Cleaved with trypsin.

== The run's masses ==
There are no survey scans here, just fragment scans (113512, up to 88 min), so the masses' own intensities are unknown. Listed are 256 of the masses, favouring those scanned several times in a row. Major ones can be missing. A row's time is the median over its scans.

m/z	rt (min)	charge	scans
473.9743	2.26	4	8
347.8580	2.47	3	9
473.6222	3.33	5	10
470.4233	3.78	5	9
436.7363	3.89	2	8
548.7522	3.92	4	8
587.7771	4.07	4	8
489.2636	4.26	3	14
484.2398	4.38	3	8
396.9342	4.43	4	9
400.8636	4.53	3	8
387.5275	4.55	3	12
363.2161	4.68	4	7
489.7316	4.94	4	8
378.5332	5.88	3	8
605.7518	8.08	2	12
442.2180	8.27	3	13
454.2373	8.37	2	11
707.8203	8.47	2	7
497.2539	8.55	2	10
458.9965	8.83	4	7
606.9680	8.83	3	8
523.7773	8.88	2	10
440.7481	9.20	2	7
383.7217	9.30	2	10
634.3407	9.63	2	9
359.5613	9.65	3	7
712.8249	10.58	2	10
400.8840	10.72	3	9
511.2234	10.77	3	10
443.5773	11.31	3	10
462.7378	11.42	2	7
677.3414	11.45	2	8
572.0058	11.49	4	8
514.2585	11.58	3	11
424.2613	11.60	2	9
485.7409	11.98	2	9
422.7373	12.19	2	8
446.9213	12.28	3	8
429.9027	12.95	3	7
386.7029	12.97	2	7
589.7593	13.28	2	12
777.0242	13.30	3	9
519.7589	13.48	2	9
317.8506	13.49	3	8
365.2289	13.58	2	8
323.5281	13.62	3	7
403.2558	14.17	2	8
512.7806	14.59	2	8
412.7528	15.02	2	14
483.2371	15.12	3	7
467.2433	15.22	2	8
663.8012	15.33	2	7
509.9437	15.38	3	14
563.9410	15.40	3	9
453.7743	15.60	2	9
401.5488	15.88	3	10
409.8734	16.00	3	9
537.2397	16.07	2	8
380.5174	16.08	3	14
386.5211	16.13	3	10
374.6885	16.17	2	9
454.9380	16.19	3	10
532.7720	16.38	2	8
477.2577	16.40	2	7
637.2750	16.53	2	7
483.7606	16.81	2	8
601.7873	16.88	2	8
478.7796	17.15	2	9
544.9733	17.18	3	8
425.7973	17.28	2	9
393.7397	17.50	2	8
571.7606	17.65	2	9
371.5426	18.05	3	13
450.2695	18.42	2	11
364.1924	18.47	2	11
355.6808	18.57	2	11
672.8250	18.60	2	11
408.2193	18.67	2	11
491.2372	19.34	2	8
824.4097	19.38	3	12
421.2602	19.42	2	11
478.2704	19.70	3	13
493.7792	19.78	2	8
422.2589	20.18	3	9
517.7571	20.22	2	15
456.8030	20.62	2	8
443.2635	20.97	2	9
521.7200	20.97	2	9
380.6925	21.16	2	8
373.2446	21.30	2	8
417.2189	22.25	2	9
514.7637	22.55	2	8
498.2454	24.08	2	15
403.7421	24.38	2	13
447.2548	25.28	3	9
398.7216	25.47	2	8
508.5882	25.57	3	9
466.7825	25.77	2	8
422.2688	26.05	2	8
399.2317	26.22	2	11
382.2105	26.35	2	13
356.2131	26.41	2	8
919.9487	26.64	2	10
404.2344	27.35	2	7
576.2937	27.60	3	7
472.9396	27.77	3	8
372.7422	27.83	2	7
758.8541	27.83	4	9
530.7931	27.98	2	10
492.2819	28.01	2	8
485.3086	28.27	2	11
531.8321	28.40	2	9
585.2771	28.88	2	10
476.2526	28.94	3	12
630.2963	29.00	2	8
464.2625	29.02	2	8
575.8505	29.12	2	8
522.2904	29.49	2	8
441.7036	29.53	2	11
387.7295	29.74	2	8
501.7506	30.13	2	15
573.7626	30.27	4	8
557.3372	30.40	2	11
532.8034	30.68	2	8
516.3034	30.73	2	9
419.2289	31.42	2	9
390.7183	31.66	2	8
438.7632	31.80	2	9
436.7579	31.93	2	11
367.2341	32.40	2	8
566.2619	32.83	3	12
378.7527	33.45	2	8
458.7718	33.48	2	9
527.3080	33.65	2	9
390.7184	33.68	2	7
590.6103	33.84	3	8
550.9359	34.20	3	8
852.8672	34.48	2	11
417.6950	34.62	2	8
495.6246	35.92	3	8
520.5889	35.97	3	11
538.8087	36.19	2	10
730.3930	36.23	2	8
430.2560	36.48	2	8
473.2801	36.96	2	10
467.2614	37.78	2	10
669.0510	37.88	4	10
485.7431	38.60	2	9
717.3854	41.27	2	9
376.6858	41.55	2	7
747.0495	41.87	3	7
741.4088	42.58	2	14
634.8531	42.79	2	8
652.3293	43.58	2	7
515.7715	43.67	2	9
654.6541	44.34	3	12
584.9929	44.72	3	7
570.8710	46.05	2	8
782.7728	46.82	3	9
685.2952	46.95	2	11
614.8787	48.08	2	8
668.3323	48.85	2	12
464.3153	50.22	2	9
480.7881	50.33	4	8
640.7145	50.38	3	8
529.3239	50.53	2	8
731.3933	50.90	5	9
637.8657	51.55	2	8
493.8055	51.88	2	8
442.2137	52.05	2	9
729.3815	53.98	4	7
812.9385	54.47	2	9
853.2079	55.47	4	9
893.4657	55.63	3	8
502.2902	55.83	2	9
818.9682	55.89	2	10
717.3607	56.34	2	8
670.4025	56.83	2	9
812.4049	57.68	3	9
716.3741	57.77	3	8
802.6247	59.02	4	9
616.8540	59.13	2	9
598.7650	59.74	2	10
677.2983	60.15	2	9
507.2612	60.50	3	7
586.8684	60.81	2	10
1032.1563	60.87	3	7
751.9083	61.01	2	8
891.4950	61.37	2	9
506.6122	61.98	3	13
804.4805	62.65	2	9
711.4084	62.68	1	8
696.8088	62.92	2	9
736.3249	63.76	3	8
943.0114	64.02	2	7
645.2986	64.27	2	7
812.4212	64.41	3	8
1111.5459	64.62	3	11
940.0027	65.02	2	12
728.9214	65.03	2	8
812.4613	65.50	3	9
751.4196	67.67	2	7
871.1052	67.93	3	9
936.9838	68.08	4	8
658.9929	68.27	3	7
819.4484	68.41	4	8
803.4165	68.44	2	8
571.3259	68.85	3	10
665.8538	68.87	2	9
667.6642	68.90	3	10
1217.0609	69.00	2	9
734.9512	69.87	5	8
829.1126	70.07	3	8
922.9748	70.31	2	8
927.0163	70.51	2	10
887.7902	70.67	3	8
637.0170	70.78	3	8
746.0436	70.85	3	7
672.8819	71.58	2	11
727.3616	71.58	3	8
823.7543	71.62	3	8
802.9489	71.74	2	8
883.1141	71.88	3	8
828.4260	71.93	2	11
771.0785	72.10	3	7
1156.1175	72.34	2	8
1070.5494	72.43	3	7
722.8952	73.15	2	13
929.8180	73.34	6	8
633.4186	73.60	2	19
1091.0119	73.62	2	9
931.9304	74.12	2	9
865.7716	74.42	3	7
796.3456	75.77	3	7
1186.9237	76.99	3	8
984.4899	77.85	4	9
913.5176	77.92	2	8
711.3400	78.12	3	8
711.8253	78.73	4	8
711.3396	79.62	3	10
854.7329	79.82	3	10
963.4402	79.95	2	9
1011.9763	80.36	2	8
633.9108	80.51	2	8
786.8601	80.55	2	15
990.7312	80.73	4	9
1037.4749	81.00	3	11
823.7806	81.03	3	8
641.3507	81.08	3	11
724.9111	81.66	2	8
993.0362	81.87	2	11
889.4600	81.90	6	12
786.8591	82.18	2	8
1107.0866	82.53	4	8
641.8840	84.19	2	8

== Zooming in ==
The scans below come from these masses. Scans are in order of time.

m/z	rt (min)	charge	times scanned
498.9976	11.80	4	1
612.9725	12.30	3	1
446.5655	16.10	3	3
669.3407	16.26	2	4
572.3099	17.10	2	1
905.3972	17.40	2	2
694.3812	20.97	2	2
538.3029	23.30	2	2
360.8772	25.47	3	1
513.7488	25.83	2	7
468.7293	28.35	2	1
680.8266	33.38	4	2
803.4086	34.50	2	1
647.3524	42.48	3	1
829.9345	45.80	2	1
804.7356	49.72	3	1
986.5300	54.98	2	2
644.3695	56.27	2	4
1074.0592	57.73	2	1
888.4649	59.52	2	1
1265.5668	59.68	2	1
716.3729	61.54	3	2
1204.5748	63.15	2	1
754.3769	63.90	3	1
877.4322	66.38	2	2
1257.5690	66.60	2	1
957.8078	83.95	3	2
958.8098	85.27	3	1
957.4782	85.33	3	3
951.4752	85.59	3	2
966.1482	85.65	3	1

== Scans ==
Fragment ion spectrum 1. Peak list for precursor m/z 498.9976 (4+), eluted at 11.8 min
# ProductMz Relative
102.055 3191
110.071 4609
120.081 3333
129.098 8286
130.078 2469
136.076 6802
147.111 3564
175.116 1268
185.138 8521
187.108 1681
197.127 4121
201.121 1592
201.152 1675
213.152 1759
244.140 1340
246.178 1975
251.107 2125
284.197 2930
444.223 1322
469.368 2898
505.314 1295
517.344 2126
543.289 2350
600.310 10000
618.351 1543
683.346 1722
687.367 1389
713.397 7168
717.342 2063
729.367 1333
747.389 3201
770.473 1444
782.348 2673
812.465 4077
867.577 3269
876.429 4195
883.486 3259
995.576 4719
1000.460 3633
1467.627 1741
Possible sequences:
1. QLYGHSFANVEEDKEVK - 0.90
Fragment annotation:
136.076	immonium Y
110.071	immonium H
876.429	y7
1000.460	b9-H2O
147.111	y1
120.081	immonium F
747.389	y6
102.055	immonium E
246.178	y2
618.351	y5
729.367	y6-H2O
444.223	b4-H2O

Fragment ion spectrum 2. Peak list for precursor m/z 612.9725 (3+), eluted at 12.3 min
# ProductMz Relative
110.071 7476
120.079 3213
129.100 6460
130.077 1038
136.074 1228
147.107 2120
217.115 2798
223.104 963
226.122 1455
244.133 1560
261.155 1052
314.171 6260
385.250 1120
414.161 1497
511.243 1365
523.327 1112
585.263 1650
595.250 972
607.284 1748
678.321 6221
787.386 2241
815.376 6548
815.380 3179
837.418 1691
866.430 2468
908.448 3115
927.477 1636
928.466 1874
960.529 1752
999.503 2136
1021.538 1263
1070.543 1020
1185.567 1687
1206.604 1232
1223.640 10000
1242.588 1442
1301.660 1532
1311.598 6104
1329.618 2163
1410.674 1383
Possible sequences:
1. RGYTEAHIAADGSVFNK via the M+1 peak - 0.95
Fragment annotation:
110.071	immonium H
678.321	b6
1311.598	b13-H2O
120.079	immonium F
815.380	b7
908.448	y9
787.386	a7
1329.618	b13
999.503	b9
928.466	b8
607.284	b5
837.418	y8
1185.567	b11
1242.588	b12
1410.674	b14-H2O
1021.538	y10
136.074	immonium Y
261.155	y2
1070.543	b10

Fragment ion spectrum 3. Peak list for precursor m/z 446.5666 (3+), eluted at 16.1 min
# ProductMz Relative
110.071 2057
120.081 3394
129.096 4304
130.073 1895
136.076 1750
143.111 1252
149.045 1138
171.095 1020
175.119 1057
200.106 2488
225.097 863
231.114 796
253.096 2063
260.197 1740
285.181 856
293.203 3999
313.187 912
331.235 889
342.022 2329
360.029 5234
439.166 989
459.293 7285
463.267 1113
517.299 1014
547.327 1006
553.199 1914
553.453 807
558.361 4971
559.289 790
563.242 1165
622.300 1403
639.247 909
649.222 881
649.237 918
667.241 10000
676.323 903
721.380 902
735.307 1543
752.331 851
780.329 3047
Possible sequences:
1. DHGEGGNIVGAALK - 0.99
Fragment annotation:
667.241	b7
459.293	y5
558.361	y6
780.329	b8
253.096	b2
110.071	immonium H
553.199	b6
260.197	y2
649.237	b7-H2O
313.187	int(GAAL)
639.247	a7
331.235	y3
225.097	a2
752.331	a8

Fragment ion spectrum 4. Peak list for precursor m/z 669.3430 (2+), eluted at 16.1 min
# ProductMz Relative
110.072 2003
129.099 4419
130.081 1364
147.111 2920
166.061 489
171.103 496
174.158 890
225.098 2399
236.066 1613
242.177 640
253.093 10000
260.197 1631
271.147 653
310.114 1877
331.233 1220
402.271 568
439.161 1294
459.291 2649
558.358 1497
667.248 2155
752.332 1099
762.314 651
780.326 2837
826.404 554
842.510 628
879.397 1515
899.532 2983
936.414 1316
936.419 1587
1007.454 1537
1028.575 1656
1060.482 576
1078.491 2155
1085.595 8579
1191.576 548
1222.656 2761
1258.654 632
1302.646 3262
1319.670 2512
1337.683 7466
The same neutral mass as scan 3, at another charge and at about the same time. The peaks in common include that scan's b2, b7, b8, y2, y3, y5 and y6.
Possible sequences:
1. DHGEGGNIVGAALK - 0.99
Fragment annotation:
253.093	b2
1085.595	y12
1337.683	precursor
899.532	y10
147.111	y1
780.326	b8
1222.656	y13
459.291	y5
225.098	a2
667.248	b7
1078.491	b12
110.072	immonium H
310.114	b3
1028.575	y11
260.197	y2
936.419	b10
1007.454	b11
879.397	b9
558.358	y6
439.161	b4
331.233	y3
752.332	a8
762.314	b8-H2O
842.510	y9
1060.482	b12-H2O
402.271	y4
1191.576	b13

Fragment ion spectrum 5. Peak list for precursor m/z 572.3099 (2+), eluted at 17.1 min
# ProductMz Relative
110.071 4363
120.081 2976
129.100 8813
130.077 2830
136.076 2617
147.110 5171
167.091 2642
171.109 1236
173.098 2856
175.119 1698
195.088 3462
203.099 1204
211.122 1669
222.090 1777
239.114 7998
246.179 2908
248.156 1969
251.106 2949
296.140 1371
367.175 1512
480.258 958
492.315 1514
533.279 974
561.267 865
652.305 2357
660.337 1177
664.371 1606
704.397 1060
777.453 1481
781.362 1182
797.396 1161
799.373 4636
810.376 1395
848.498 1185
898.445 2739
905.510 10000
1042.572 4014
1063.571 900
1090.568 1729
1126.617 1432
Possible sequences:
1. THGAIGDFVVK - 0.99
Fragment annotation:
905.510	y9
239.114	b2
147.110	y1
799.373	b8
110.071	immonium H
1042.572	y10
195.088	int(HG)
120.081	immonium F
246.179	y2
898.445	b9
167.091	int(HG-CO)
652.305	b7
211.122	a2
664.371	y6
492.315	y4
367.175	b4
777.453	y7
296.140	b3
848.498	y8
781.362	b8-H2O
480.258	b5

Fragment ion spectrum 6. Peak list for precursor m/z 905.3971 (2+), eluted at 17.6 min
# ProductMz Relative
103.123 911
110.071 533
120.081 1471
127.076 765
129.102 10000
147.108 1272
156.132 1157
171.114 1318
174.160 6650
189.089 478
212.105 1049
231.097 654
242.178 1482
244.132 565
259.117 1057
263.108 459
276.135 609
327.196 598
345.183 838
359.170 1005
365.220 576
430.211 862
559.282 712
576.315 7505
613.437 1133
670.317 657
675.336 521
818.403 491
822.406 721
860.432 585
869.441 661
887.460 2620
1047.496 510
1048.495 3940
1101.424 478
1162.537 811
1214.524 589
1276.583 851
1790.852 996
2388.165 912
Possible sequences:
1. EEFQNNPEFQEAEAK - 0.90
Fragment annotation:
129.102	y1-H2O
1048.495	y9
120.081	immonium F
1276.583	y11
1162.537	y10
822.406	y7
231.097	a2
675.336	y6

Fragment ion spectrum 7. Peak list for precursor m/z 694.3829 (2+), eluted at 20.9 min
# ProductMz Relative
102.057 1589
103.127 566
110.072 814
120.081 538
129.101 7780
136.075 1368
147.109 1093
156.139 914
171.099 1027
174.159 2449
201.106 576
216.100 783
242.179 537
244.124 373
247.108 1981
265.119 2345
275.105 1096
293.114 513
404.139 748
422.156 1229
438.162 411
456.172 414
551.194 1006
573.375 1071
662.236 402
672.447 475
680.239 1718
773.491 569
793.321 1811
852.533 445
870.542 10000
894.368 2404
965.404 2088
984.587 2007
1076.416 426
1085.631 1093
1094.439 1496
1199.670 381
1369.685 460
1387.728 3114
Possible sequences:
1. STNTNPTVSVVIR - 0.99
Fragment annotation:
870.542	y8
984.587	y9
1085.631	y10
573.375	y5
773.491	y7
672.447	y6
852.533	y8-H2O
1199.670	y11

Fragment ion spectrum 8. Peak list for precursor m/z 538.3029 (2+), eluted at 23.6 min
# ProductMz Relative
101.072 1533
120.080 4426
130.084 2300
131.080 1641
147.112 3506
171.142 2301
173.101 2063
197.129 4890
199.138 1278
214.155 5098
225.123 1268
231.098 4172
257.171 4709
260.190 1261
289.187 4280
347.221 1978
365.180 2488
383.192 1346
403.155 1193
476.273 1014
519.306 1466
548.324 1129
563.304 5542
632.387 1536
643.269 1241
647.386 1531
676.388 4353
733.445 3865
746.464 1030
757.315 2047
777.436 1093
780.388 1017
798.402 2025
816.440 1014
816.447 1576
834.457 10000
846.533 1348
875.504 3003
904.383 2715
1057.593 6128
Possible sequences:
1. NDITLTGTLK - 0.99
Fragment annotation:
733.445	y7
147.112	y1
130.084	y1-NH3
798.402	b8-H2O
632.387	y6
519.306	y5
846.533	y8

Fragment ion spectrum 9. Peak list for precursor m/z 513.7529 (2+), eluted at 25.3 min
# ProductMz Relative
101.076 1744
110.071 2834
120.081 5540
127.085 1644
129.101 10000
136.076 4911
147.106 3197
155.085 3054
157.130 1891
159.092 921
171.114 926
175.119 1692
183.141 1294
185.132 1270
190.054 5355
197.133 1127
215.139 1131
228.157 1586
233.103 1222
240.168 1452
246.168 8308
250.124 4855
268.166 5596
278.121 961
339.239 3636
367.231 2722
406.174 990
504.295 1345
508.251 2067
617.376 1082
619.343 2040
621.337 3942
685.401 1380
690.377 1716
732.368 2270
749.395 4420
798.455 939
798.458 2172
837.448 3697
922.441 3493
Possible sequences:
1. NYQLFDAR - 0.98
Fragment annotation:
120.081	immonium F
136.076	immonium Y
749.395	y6
621.337	y5
732.368	y6-NH3
508.251	y4
175.119	y1
406.174	b3

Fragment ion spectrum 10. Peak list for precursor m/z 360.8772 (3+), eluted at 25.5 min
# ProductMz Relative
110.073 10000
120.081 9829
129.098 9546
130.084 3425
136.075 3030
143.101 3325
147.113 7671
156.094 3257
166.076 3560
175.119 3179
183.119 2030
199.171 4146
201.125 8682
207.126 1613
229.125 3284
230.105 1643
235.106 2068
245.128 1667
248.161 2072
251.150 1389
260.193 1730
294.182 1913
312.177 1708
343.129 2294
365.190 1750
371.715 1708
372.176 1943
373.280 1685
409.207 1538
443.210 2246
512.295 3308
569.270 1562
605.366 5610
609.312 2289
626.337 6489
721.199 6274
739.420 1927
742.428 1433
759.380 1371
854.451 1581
Possible sequences:
1. LLDLNSLHR - 0.99
Fragment annotation:
110.073	immonium H
626.337	y5
512.295	y4
175.119	y1
609.312	y5-NH3
739.420	y6
312.177	y2
854.451	y7

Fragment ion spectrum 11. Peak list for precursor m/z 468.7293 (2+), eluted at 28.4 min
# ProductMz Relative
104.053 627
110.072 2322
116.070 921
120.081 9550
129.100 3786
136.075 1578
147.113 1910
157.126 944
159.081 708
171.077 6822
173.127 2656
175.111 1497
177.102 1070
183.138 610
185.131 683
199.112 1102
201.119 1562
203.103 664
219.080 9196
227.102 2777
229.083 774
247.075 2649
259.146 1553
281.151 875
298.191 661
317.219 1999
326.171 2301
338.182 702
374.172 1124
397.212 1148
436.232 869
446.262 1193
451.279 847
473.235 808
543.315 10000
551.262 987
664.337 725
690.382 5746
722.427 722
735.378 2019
Possible sequences:
1. DMFPEVAK - 0.99
Fragment annotation:
543.315	y5
120.081	immonium F
219.080	a2
690.382	y6
227.102	int(PE)
247.075	b2
326.171	int(PEV)
317.219	y3
147.113	y1
446.262	y4
397.212	int(PEVA)
374.172	int(FPE)
104.053	immonium M

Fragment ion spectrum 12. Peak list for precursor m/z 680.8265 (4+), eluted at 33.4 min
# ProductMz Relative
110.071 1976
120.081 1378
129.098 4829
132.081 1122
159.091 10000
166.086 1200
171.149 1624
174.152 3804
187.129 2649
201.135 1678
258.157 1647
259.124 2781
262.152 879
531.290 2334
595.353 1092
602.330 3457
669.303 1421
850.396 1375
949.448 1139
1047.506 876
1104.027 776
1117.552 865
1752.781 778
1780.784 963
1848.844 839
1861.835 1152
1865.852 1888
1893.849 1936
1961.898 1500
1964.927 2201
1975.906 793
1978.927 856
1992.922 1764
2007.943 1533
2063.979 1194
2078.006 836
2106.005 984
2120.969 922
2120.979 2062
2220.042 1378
Possible sequences: unknown

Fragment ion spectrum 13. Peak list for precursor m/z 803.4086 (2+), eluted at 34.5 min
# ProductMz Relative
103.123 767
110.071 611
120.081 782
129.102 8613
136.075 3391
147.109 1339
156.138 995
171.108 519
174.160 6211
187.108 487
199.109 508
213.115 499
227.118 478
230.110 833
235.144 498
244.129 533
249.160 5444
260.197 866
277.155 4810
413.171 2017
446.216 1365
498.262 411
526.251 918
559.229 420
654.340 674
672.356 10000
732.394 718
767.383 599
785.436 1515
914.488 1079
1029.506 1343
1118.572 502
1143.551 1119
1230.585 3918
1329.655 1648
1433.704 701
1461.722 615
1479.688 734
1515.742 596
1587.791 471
Possible sequences:
1. LYVSNDEIPEADLK - 0.90
Fragment annotation:
672.356	y6
129.102	y1-H2O
249.160	a2
277.155	b2
1230.585	y11
136.075	immonium Y
1329.655	y12
785.436	y7
1029.506	y9
1143.551	y10
914.488	y8
526.251	int(PEADL)
260.197	y2
654.340	y6-H2O
187.108	int(VS)

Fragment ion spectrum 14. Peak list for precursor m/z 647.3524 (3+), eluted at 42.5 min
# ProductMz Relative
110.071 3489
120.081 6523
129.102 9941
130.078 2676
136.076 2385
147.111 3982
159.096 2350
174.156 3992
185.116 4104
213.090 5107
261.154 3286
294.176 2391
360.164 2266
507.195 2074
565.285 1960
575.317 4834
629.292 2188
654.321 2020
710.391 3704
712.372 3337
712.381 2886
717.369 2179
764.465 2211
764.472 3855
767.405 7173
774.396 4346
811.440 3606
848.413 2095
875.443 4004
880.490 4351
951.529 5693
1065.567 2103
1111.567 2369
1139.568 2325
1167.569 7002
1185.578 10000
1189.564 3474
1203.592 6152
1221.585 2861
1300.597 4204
Possible sequences:
1. GERPDVIIAITGGGM(+15.99)IPAR via the M+1 peak - 0.80
2. GERPDVIIAITGGGMIP(+15.99)AR via the M+1 peak - 0.10
The doubt is over which residue is modified.
Fragment annotation, taking the likeliest candidate:
767.405	b7
951.529	b9
880.490	b8
774.396	y8
875.443	y9
710.391	y8-CH4SO
811.440	y9-CH4SO
717.369	y7
654.321	b6

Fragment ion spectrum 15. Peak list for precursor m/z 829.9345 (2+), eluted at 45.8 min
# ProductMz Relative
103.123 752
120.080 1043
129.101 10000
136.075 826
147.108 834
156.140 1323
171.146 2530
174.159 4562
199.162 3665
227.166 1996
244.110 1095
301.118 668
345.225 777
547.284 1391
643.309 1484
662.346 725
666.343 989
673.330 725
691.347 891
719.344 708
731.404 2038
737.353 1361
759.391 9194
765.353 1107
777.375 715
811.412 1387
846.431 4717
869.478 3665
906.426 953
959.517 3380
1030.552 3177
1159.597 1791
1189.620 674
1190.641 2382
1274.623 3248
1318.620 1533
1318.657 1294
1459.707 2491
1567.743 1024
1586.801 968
Possible sequences:
1. VVGQDEAIDAISDAVR via the M+1 peak - 0.90
Fragment annotation:
846.431	y8
959.517	y9
1274.623	y12
1030.552	y10
1459.707	y14
731.404	y7
1159.597	y11
547.284	y5
345.225	y3

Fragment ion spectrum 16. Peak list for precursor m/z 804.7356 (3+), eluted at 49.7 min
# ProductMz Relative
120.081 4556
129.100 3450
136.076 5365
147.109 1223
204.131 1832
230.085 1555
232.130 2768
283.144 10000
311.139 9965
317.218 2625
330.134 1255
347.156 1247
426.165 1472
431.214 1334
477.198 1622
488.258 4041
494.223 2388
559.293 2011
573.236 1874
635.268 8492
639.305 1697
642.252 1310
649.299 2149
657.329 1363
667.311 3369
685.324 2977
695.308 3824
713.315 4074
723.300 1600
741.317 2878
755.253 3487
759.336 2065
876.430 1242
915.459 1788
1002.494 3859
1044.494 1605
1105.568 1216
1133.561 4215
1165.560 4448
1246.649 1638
Possible sequences: no reliable match

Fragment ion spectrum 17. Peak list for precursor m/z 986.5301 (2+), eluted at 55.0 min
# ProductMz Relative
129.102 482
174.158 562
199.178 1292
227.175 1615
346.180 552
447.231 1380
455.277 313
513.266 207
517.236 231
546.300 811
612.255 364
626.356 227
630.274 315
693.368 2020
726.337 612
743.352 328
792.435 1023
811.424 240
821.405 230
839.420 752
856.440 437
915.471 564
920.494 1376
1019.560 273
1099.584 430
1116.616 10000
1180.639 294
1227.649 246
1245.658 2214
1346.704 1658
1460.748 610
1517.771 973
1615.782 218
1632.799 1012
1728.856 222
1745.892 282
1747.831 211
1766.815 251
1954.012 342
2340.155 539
Possible sequences:
1. ILLDGNTEPVQVFVTGNR - 0.99
Fragment annotation:
1116.616	y10
1245.658	y11
693.368	y6
1346.704	y12
227.175	b2
447.231	y4
920.494	y8
199.178	a2
792.435	y7
1632.799	y15
1517.771	y14
546.300	y5
839.420	b8-NH3
1460.748	y13
346.180	y3
856.440	b8
1099.584	y10-NH3
1745.892	y16
1019.560	y9
1227.649	y11-H2O
626.356	b6
1728.856	y16-NH3
1615.782	y15-NH3

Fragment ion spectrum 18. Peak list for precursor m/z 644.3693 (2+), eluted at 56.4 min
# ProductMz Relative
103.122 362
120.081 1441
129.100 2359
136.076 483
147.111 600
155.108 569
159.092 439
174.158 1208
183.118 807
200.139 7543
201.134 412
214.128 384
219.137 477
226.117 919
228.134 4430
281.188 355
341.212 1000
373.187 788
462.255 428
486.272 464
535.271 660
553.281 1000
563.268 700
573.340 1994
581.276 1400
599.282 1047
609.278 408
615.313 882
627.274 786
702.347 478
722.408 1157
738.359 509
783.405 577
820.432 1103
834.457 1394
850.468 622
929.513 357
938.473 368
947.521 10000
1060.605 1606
Possible sequences:
1. NIIPQFLESVK - 0.99
Fragment annotation:
947.521	y8
200.139	a2
228.134	b2
1060.605	y9
120.081	immonium F
722.408	y6
226.117	int(PQ)
615.313	int(PQFLE)
373.187	int(PQF)
850.468	y7
147.111	y1
702.347	int(PQFLES)
486.272	int(IPQF)
462.255	y4
929.513	y8-H2O

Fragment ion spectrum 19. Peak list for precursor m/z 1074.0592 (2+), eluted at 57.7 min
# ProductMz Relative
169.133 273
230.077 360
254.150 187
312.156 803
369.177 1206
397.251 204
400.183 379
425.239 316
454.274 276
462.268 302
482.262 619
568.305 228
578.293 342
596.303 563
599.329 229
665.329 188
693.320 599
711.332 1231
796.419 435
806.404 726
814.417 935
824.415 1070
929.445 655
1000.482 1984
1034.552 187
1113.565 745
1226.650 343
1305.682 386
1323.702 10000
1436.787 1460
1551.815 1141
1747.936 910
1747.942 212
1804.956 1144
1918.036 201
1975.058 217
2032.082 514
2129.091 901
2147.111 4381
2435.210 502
Possible sequences:
1. DGGLGPVDIPLIADTNHSLSR - 0.99
Fragment annotation:
1323.702	y12
2147.111	precursor
1000.482	y9
1436.787	y13
711.332	b8
369.177	int(GPVD)
1804.956	y17
1551.815	y14
824.415	b9
814.417	y7
1747.936	y16
312.156	int(PVD)
1113.565	y10
806.404	b9-H2O
929.445	y8
693.320	b8-H2O
596.303	b7
2032.082	y20
796.419	a9
1305.682	y12-H2O
400.183	b5
230.077	b3
1226.650	y11
578.293	b7-H2O
425.239	int(PVDI)
462.268	y4
599.329	y5
568.305	a7
1975.058	y19
1918.036	y18
1034.552	b11
254.150	int(GPV)

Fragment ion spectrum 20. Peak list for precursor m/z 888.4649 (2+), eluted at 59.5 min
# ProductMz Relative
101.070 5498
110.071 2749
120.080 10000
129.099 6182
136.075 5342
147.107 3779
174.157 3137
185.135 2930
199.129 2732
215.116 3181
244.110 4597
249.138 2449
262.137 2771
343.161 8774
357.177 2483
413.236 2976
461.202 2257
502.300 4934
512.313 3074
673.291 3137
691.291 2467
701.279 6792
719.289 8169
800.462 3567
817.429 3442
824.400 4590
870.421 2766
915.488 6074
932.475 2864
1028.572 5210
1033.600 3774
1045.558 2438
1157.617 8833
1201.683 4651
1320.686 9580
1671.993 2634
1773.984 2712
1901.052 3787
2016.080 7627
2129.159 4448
Possible sequences:
1. VDQLYEIDNAINQLK - 0.99
Fragment annotation:
1320.686	y11
1157.617	y10
343.161	b3
915.488	y8
101.070	immonium Q
136.075	immonium Y
1028.572	y9
502.300	y4
800.462	y7
357.177	int(DQL)

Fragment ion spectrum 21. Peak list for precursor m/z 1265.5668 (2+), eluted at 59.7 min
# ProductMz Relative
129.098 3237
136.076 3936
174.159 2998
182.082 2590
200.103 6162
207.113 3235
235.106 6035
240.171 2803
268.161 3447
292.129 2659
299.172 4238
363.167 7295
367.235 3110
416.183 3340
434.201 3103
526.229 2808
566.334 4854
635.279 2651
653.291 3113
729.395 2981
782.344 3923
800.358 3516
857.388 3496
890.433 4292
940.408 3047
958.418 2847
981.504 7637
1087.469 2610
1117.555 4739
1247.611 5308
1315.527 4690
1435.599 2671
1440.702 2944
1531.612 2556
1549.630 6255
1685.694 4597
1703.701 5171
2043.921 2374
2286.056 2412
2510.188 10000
Possible sequences:
1. FSPYGTFGTM(+15.99)SGGENPGIVAQYAY - 0.90
Fragment annotation:
981.504	y9
363.167	int(AQY)
1549.630	b15
200.103	int(AQ)
235.106	b2
1703.701	b17
1685.694	b17-H2O
299.172	int(VAQ)
136.076	immonium Y
782.344	b7-H2O
800.358	b7
857.388	b8
416.183	y3
207.113	a2
653.291	b6
367.235	int(PGIV)
434.201	int(AQYA)
940.408	b9-H2O
958.418	b9
526.229	y4-H2O
1435.599	b14
292.129	int(QY)
635.279	b6-H2O
1087.469	b10-H2O
182.082	y1
1531.612	b15-H2O

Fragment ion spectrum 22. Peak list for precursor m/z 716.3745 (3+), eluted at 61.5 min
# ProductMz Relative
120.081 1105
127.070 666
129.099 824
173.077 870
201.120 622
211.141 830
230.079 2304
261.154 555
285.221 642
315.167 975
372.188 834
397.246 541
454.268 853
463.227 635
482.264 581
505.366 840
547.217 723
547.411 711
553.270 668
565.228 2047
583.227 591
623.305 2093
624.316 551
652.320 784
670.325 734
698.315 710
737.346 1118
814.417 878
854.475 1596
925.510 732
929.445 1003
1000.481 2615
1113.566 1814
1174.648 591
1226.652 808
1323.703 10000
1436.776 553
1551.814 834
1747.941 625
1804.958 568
The same neutral mass as scan 19, in a different charge state, but 4 min later. Recurring here: that scan's y9, y10, y11, y12, y13, y14, y16 and y17.
Possible sequences:
1. DGGLGPVDIPLIADTNHSLSR - 0.99
Fragment annotation:
1323.703	y12
1000.481	y9
230.079	b3
1113.566	y10
929.445	y8
814.417	y7
1551.814	y14
1226.652	y11
1747.941	y16
1804.958	y17
1436.776	y13

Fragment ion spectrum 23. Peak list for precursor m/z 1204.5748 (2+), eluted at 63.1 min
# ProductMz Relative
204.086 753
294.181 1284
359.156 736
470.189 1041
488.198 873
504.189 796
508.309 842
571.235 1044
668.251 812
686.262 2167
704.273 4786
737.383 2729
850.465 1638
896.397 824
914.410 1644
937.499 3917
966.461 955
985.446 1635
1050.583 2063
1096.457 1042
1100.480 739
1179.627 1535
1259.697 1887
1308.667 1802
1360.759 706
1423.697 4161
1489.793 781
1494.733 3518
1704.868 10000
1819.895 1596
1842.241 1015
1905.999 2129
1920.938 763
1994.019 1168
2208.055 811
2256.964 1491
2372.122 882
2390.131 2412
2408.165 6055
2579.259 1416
Possible sequences:
1. AEGTETDPLADEELSINDTIFK - 0.99
Fragment annotation:
1704.868	y15
704.273	b7
1423.697	y12
937.499	y8
1494.733	y13
737.383	y6
686.262	b7-H2O
1050.583	y9
1308.667	y11
914.410	b9
850.465	y7
985.446	b10
1819.895	y16
1179.627	y10
294.181	y2
571.235	b6-H2O
470.189	b5-H2O
488.198	b5
508.309	y4
896.397	b9-H2O
2208.055	y20
1920.938	y17
1100.480	b11
359.156	b4

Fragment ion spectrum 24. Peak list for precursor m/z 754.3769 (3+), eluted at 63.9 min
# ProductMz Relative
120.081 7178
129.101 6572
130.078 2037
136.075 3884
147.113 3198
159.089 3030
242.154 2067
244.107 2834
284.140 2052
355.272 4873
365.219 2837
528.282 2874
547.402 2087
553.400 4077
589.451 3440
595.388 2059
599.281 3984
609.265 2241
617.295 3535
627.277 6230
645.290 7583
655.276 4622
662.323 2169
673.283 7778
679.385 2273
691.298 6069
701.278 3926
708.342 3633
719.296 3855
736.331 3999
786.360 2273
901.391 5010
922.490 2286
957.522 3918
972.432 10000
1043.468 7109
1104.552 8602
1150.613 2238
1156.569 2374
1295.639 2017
Possible sequences:
1. KLLPWFDGM(+15.99)LAADEEYFAK via the M+1 peak - 0.95
Fragment annotation:
972.432	y8
1104.552	b9
120.081	immonium F
1043.468	y9
129.101	y1-H2O
901.391	y7
355.272	b3
957.522	b8
136.075	immonium Y
147.113	y1
159.089	immonium W
528.282	y4
365.219	y3
786.360	y6
284.140	int(PW)

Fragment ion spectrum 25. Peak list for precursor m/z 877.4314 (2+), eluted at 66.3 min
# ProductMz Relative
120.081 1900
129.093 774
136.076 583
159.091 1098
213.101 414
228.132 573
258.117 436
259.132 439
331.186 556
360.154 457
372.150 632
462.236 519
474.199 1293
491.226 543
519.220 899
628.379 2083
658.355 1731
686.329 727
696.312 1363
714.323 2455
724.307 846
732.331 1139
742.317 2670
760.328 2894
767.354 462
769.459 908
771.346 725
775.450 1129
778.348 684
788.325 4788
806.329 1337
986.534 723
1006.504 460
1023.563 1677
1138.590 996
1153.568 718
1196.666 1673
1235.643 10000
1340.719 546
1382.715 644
Possible sequences:
1. AGENFPDFTFPSIVGR - 0.90
Fragment annotation:
1235.643	y11
628.379	y6
120.081	immonium F
1023.563	y9
474.199	int(NFPD)
775.450	y7
1138.590	y10
519.220	b5
1382.715	y12
372.150	b4
491.226	a5
360.154	int(FPD)

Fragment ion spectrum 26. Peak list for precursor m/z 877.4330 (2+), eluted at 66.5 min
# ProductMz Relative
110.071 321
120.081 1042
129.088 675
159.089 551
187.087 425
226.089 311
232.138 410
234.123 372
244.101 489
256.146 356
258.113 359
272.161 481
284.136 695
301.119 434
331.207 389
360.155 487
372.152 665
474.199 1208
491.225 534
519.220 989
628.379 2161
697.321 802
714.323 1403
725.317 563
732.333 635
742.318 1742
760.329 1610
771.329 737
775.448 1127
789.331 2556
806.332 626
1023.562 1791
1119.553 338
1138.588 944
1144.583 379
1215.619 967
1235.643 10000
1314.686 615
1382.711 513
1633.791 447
Same precursor as scan 25 and at about the same time. Shared peaks include that scan's b4, b5, y6, y7, y9, y10, y11 and y12.
Possible sequences:
1. AGENFPDFTFPSIVGR - 0.99
Fragment annotation:
1235.643	y11
628.379	y6
1023.562	y9
474.199	int(NFPD)
775.448	y7
120.081	immonium F
519.220	b5
1138.588	y10
372.152	b4
491.225	a5
1382.711	y12
360.155	int(FPD)
232.138	y2
331.207	y3

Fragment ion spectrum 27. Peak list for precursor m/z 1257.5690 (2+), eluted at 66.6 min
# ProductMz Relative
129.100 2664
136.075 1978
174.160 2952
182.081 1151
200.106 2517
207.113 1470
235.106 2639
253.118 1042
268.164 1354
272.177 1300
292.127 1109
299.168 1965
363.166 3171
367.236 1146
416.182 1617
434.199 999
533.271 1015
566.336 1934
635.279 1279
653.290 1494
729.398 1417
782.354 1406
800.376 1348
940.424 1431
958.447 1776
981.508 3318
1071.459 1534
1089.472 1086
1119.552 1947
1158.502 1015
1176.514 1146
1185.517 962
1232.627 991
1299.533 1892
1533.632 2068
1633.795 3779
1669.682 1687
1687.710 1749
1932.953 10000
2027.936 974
Relative to scan 21, the neutral mass is about 16.00 Da lighter. Shared peaks include that scan's b2, b6, b7, y1, y3 and y9. Moved by the same mass: scan 21's b15 to 1533.632, b17 to 1687.710.
Possible sequences:
1. FSPYGTFGTMSGGENPGIVAQYAY - 0.90
Fragment annotation:
981.508	y9
363.166	int(AQY)
235.106	b2
1533.632	b15
136.075	immonium Y
958.447	b9
1687.710	b17
1669.682	b17-H2O
416.182	y3
1071.459	b10-H2O
653.290	b6
207.113	a2
940.424	b9-H2O
782.354	b7-H2O
268.164	int(PGI)
800.376	b7
635.279	b6-H2O
182.081	y1
1176.514	b11
367.236	int(PGIV)
292.127	int(QY)
1089.472	b10
253.118	y2
1158.502	b11-H2O

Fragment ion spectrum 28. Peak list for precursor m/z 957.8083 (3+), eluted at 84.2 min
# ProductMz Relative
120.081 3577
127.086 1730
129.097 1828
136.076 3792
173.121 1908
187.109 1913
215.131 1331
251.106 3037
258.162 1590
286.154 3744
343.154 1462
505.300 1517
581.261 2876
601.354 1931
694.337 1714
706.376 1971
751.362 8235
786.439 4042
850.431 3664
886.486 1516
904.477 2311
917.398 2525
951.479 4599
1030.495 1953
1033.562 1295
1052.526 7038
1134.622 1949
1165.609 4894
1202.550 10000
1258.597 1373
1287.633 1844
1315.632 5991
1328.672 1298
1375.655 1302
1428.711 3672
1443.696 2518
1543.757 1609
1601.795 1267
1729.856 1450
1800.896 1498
Possible sequences:
1. VWLSFTHDTDILN(+0.98)YLTTVGLFDDGK - 0.98
Fragment annotation:
1202.550	b10
751.362	y7
1052.526	y10
1315.632	b11
1165.609	y11
951.479	y9
136.076	immonium Y
286.154	b2
1428.711	b12
850.431	y8
120.081	immonium F
581.261	y5
1443.696	y13
187.109	y2-NH3
1287.633	a11
694.337	y6
258.162	a2
1328.672	y12

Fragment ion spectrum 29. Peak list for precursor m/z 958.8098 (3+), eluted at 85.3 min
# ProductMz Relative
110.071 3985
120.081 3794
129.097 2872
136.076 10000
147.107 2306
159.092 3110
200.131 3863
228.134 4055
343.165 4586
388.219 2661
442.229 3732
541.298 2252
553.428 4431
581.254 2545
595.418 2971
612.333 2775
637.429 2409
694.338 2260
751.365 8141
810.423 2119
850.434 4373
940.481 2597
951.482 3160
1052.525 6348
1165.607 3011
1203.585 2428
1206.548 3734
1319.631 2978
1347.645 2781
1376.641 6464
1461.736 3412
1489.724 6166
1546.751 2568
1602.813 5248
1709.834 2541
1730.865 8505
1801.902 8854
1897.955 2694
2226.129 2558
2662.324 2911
Possible sequences:
1. VW(+3.99)LSFTHDTDILNYLTTVGLFDDGK - 0.35
Fragment annotation:
136.076	immonium Y
751.365	y7
1052.525	y10
850.434	y8
110.071	immonium H
120.081	immonium F
1206.548	b10
951.482	y9
159.092	immonium W
1165.607	y11
1319.631	b11
1546.751	b13
581.254	y5
1709.834	b14
694.338	y6

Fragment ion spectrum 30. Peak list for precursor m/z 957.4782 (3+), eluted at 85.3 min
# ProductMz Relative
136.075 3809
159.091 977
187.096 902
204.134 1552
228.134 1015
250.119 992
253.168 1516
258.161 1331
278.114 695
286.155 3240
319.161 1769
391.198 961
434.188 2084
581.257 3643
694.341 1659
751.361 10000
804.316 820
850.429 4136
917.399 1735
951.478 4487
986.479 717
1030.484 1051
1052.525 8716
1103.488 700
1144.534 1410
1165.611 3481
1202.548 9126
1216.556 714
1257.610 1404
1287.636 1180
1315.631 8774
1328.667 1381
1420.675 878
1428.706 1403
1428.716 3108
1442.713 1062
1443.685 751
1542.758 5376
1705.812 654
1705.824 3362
Against scan 28, this peptide measures about 0.99 Da lighter. Recurring here: scan 28's y5, y6, y7, y8, y9, y10, y11 and y12. Moved by the same mass: scan 28's y13 to 1442.713.
Possible sequences:
1. VWLSFTHDTDILNYLTTVGLFDDGK - 0.99
Fragment annotation:
751.361	y7
1202.548	b10
1315.631	b11
1052.525	y10
1542.758	b13
951.478	y9
850.429	y8
136.075	immonium Y
581.257	y5
1165.611	y11
1705.824	b14
286.155	b2
1428.716	b12
434.188	y4
319.161	y3
694.341	y6
204.134	y2
1328.667	y12
258.161	a2
1287.636	a11
1442.713	y13
228.134	int(LN)
250.119	int(NY-CO)
159.091	immonium W
391.198	int(LNY)
986.479	b8
278.114	int(NY)

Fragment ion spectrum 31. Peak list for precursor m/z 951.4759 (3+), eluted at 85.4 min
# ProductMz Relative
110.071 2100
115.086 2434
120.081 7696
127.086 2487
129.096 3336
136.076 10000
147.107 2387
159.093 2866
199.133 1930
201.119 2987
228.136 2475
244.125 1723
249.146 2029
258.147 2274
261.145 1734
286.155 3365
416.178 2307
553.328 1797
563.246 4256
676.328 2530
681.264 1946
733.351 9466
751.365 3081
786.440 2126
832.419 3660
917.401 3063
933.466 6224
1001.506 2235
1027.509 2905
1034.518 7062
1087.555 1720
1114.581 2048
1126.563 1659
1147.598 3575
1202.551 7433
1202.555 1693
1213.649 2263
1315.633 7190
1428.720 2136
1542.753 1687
Possible sequences:
1. VWLSFTHDTDILNYLTTVGLFDD(-18.01)GK - 0.45
2. VWLSFTHDTDILNYLTTVGLFD(-18.01)DGK - 0.45
The doubt is over which residue is modified.
Fragment annotation, taking the likeliest candidate:
136.076	immonium Y
733.351	y7
120.081	immonium F
1202.551	b10
1315.633	b11
1034.518	y10
933.466	y9
563.246	y5
832.419	y8
1147.598	y11
286.155	b2
159.093	immonium W
676.328	y6
228.136	int(LN)
416.178	y4
1428.720	b12
110.071	immonium H
1542.753	b13

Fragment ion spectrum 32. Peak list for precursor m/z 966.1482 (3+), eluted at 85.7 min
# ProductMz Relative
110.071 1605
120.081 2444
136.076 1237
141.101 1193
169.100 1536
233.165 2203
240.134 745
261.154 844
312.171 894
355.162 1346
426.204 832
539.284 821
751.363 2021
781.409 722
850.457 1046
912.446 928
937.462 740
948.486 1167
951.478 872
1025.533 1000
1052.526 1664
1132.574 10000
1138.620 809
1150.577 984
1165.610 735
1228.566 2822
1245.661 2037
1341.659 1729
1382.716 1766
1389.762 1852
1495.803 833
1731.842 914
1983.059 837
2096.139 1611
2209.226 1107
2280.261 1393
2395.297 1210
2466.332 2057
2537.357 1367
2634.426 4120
Possible sequences:
1. (+26.02)-VWLSFTHDTDILNYLTTVGLFDDGK - 0.35
Fragment annotation:
1228.566	b10
120.081	immonium F
751.363	y7
1341.659	b11
1052.526	y10
110.071	immonium H
136.076	immonium Y
1731.842	b14
312.171	b2
951.478	y9
1165.610	y11

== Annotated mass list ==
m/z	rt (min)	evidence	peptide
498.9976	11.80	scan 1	QLYGHSFANVEEDKEVK
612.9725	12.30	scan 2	RGYTEAHIAADGSVFNK via the M+1 peak
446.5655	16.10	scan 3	DHGEGGNIVGAALK
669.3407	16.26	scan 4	DHGEGGNIVGAALK
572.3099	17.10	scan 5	THGAIGDFVVK
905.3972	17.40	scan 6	EEFQNNPEFQEAEAK
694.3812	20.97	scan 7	STNTNPTVSVVIR
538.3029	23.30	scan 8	NDITLTGTLK
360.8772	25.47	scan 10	LLDLNSLHR
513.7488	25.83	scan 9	NYQLFDAR
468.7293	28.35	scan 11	DMFPEVAK
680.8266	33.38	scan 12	not assigned
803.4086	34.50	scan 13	LYVSNDEIPEADLK
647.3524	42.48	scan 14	GERPDVIIAITGGGM(+15.99)IPAR via the M+1 peak (site uncertain)
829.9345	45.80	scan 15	VVGQDEAIDAISDAVR via the M+1 peak
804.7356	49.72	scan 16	not assigned
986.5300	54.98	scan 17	ILLDGNTEPVQVFVTGNR
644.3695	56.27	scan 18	NIIPQFLESVK
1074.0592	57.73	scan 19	DGGLGPVDIPLIADTNHSLSR
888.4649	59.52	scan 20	VDQLYEIDNAINQLK
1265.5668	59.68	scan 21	FSPYGTFGTM(+15.99)SGGENPGIVAQYAY
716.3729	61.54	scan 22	DGGLGPVDIPLIADTNHSLSR
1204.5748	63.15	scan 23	AEGTETDPLADEELSINDTIFK
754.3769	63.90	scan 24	KLLPWFDGM(+15.99)LAADEEYFAK via the M+1 peak
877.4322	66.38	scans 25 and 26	AGENFPDFTFPSIVGR
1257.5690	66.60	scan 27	FSPYGTFGTMSGGENPGIVAQYAY
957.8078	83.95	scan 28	VWLSFTHDTDILN(+0.98)YLTTVGLFDDGK
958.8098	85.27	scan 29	VW(+3.99)LSFTHDTDILNYLTTVGLFDDGK (only a guess)
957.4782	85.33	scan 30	VWLSFTHDTDILNYLTTVGLFDDGK
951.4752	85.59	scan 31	VWLSFTHDTDILNYLTTVGLFDD(-18.01)GK (site uncertain)
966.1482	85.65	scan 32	(+26.02)-VWLSFTHDTDILNYLTTVGLFDDGK (only a guess)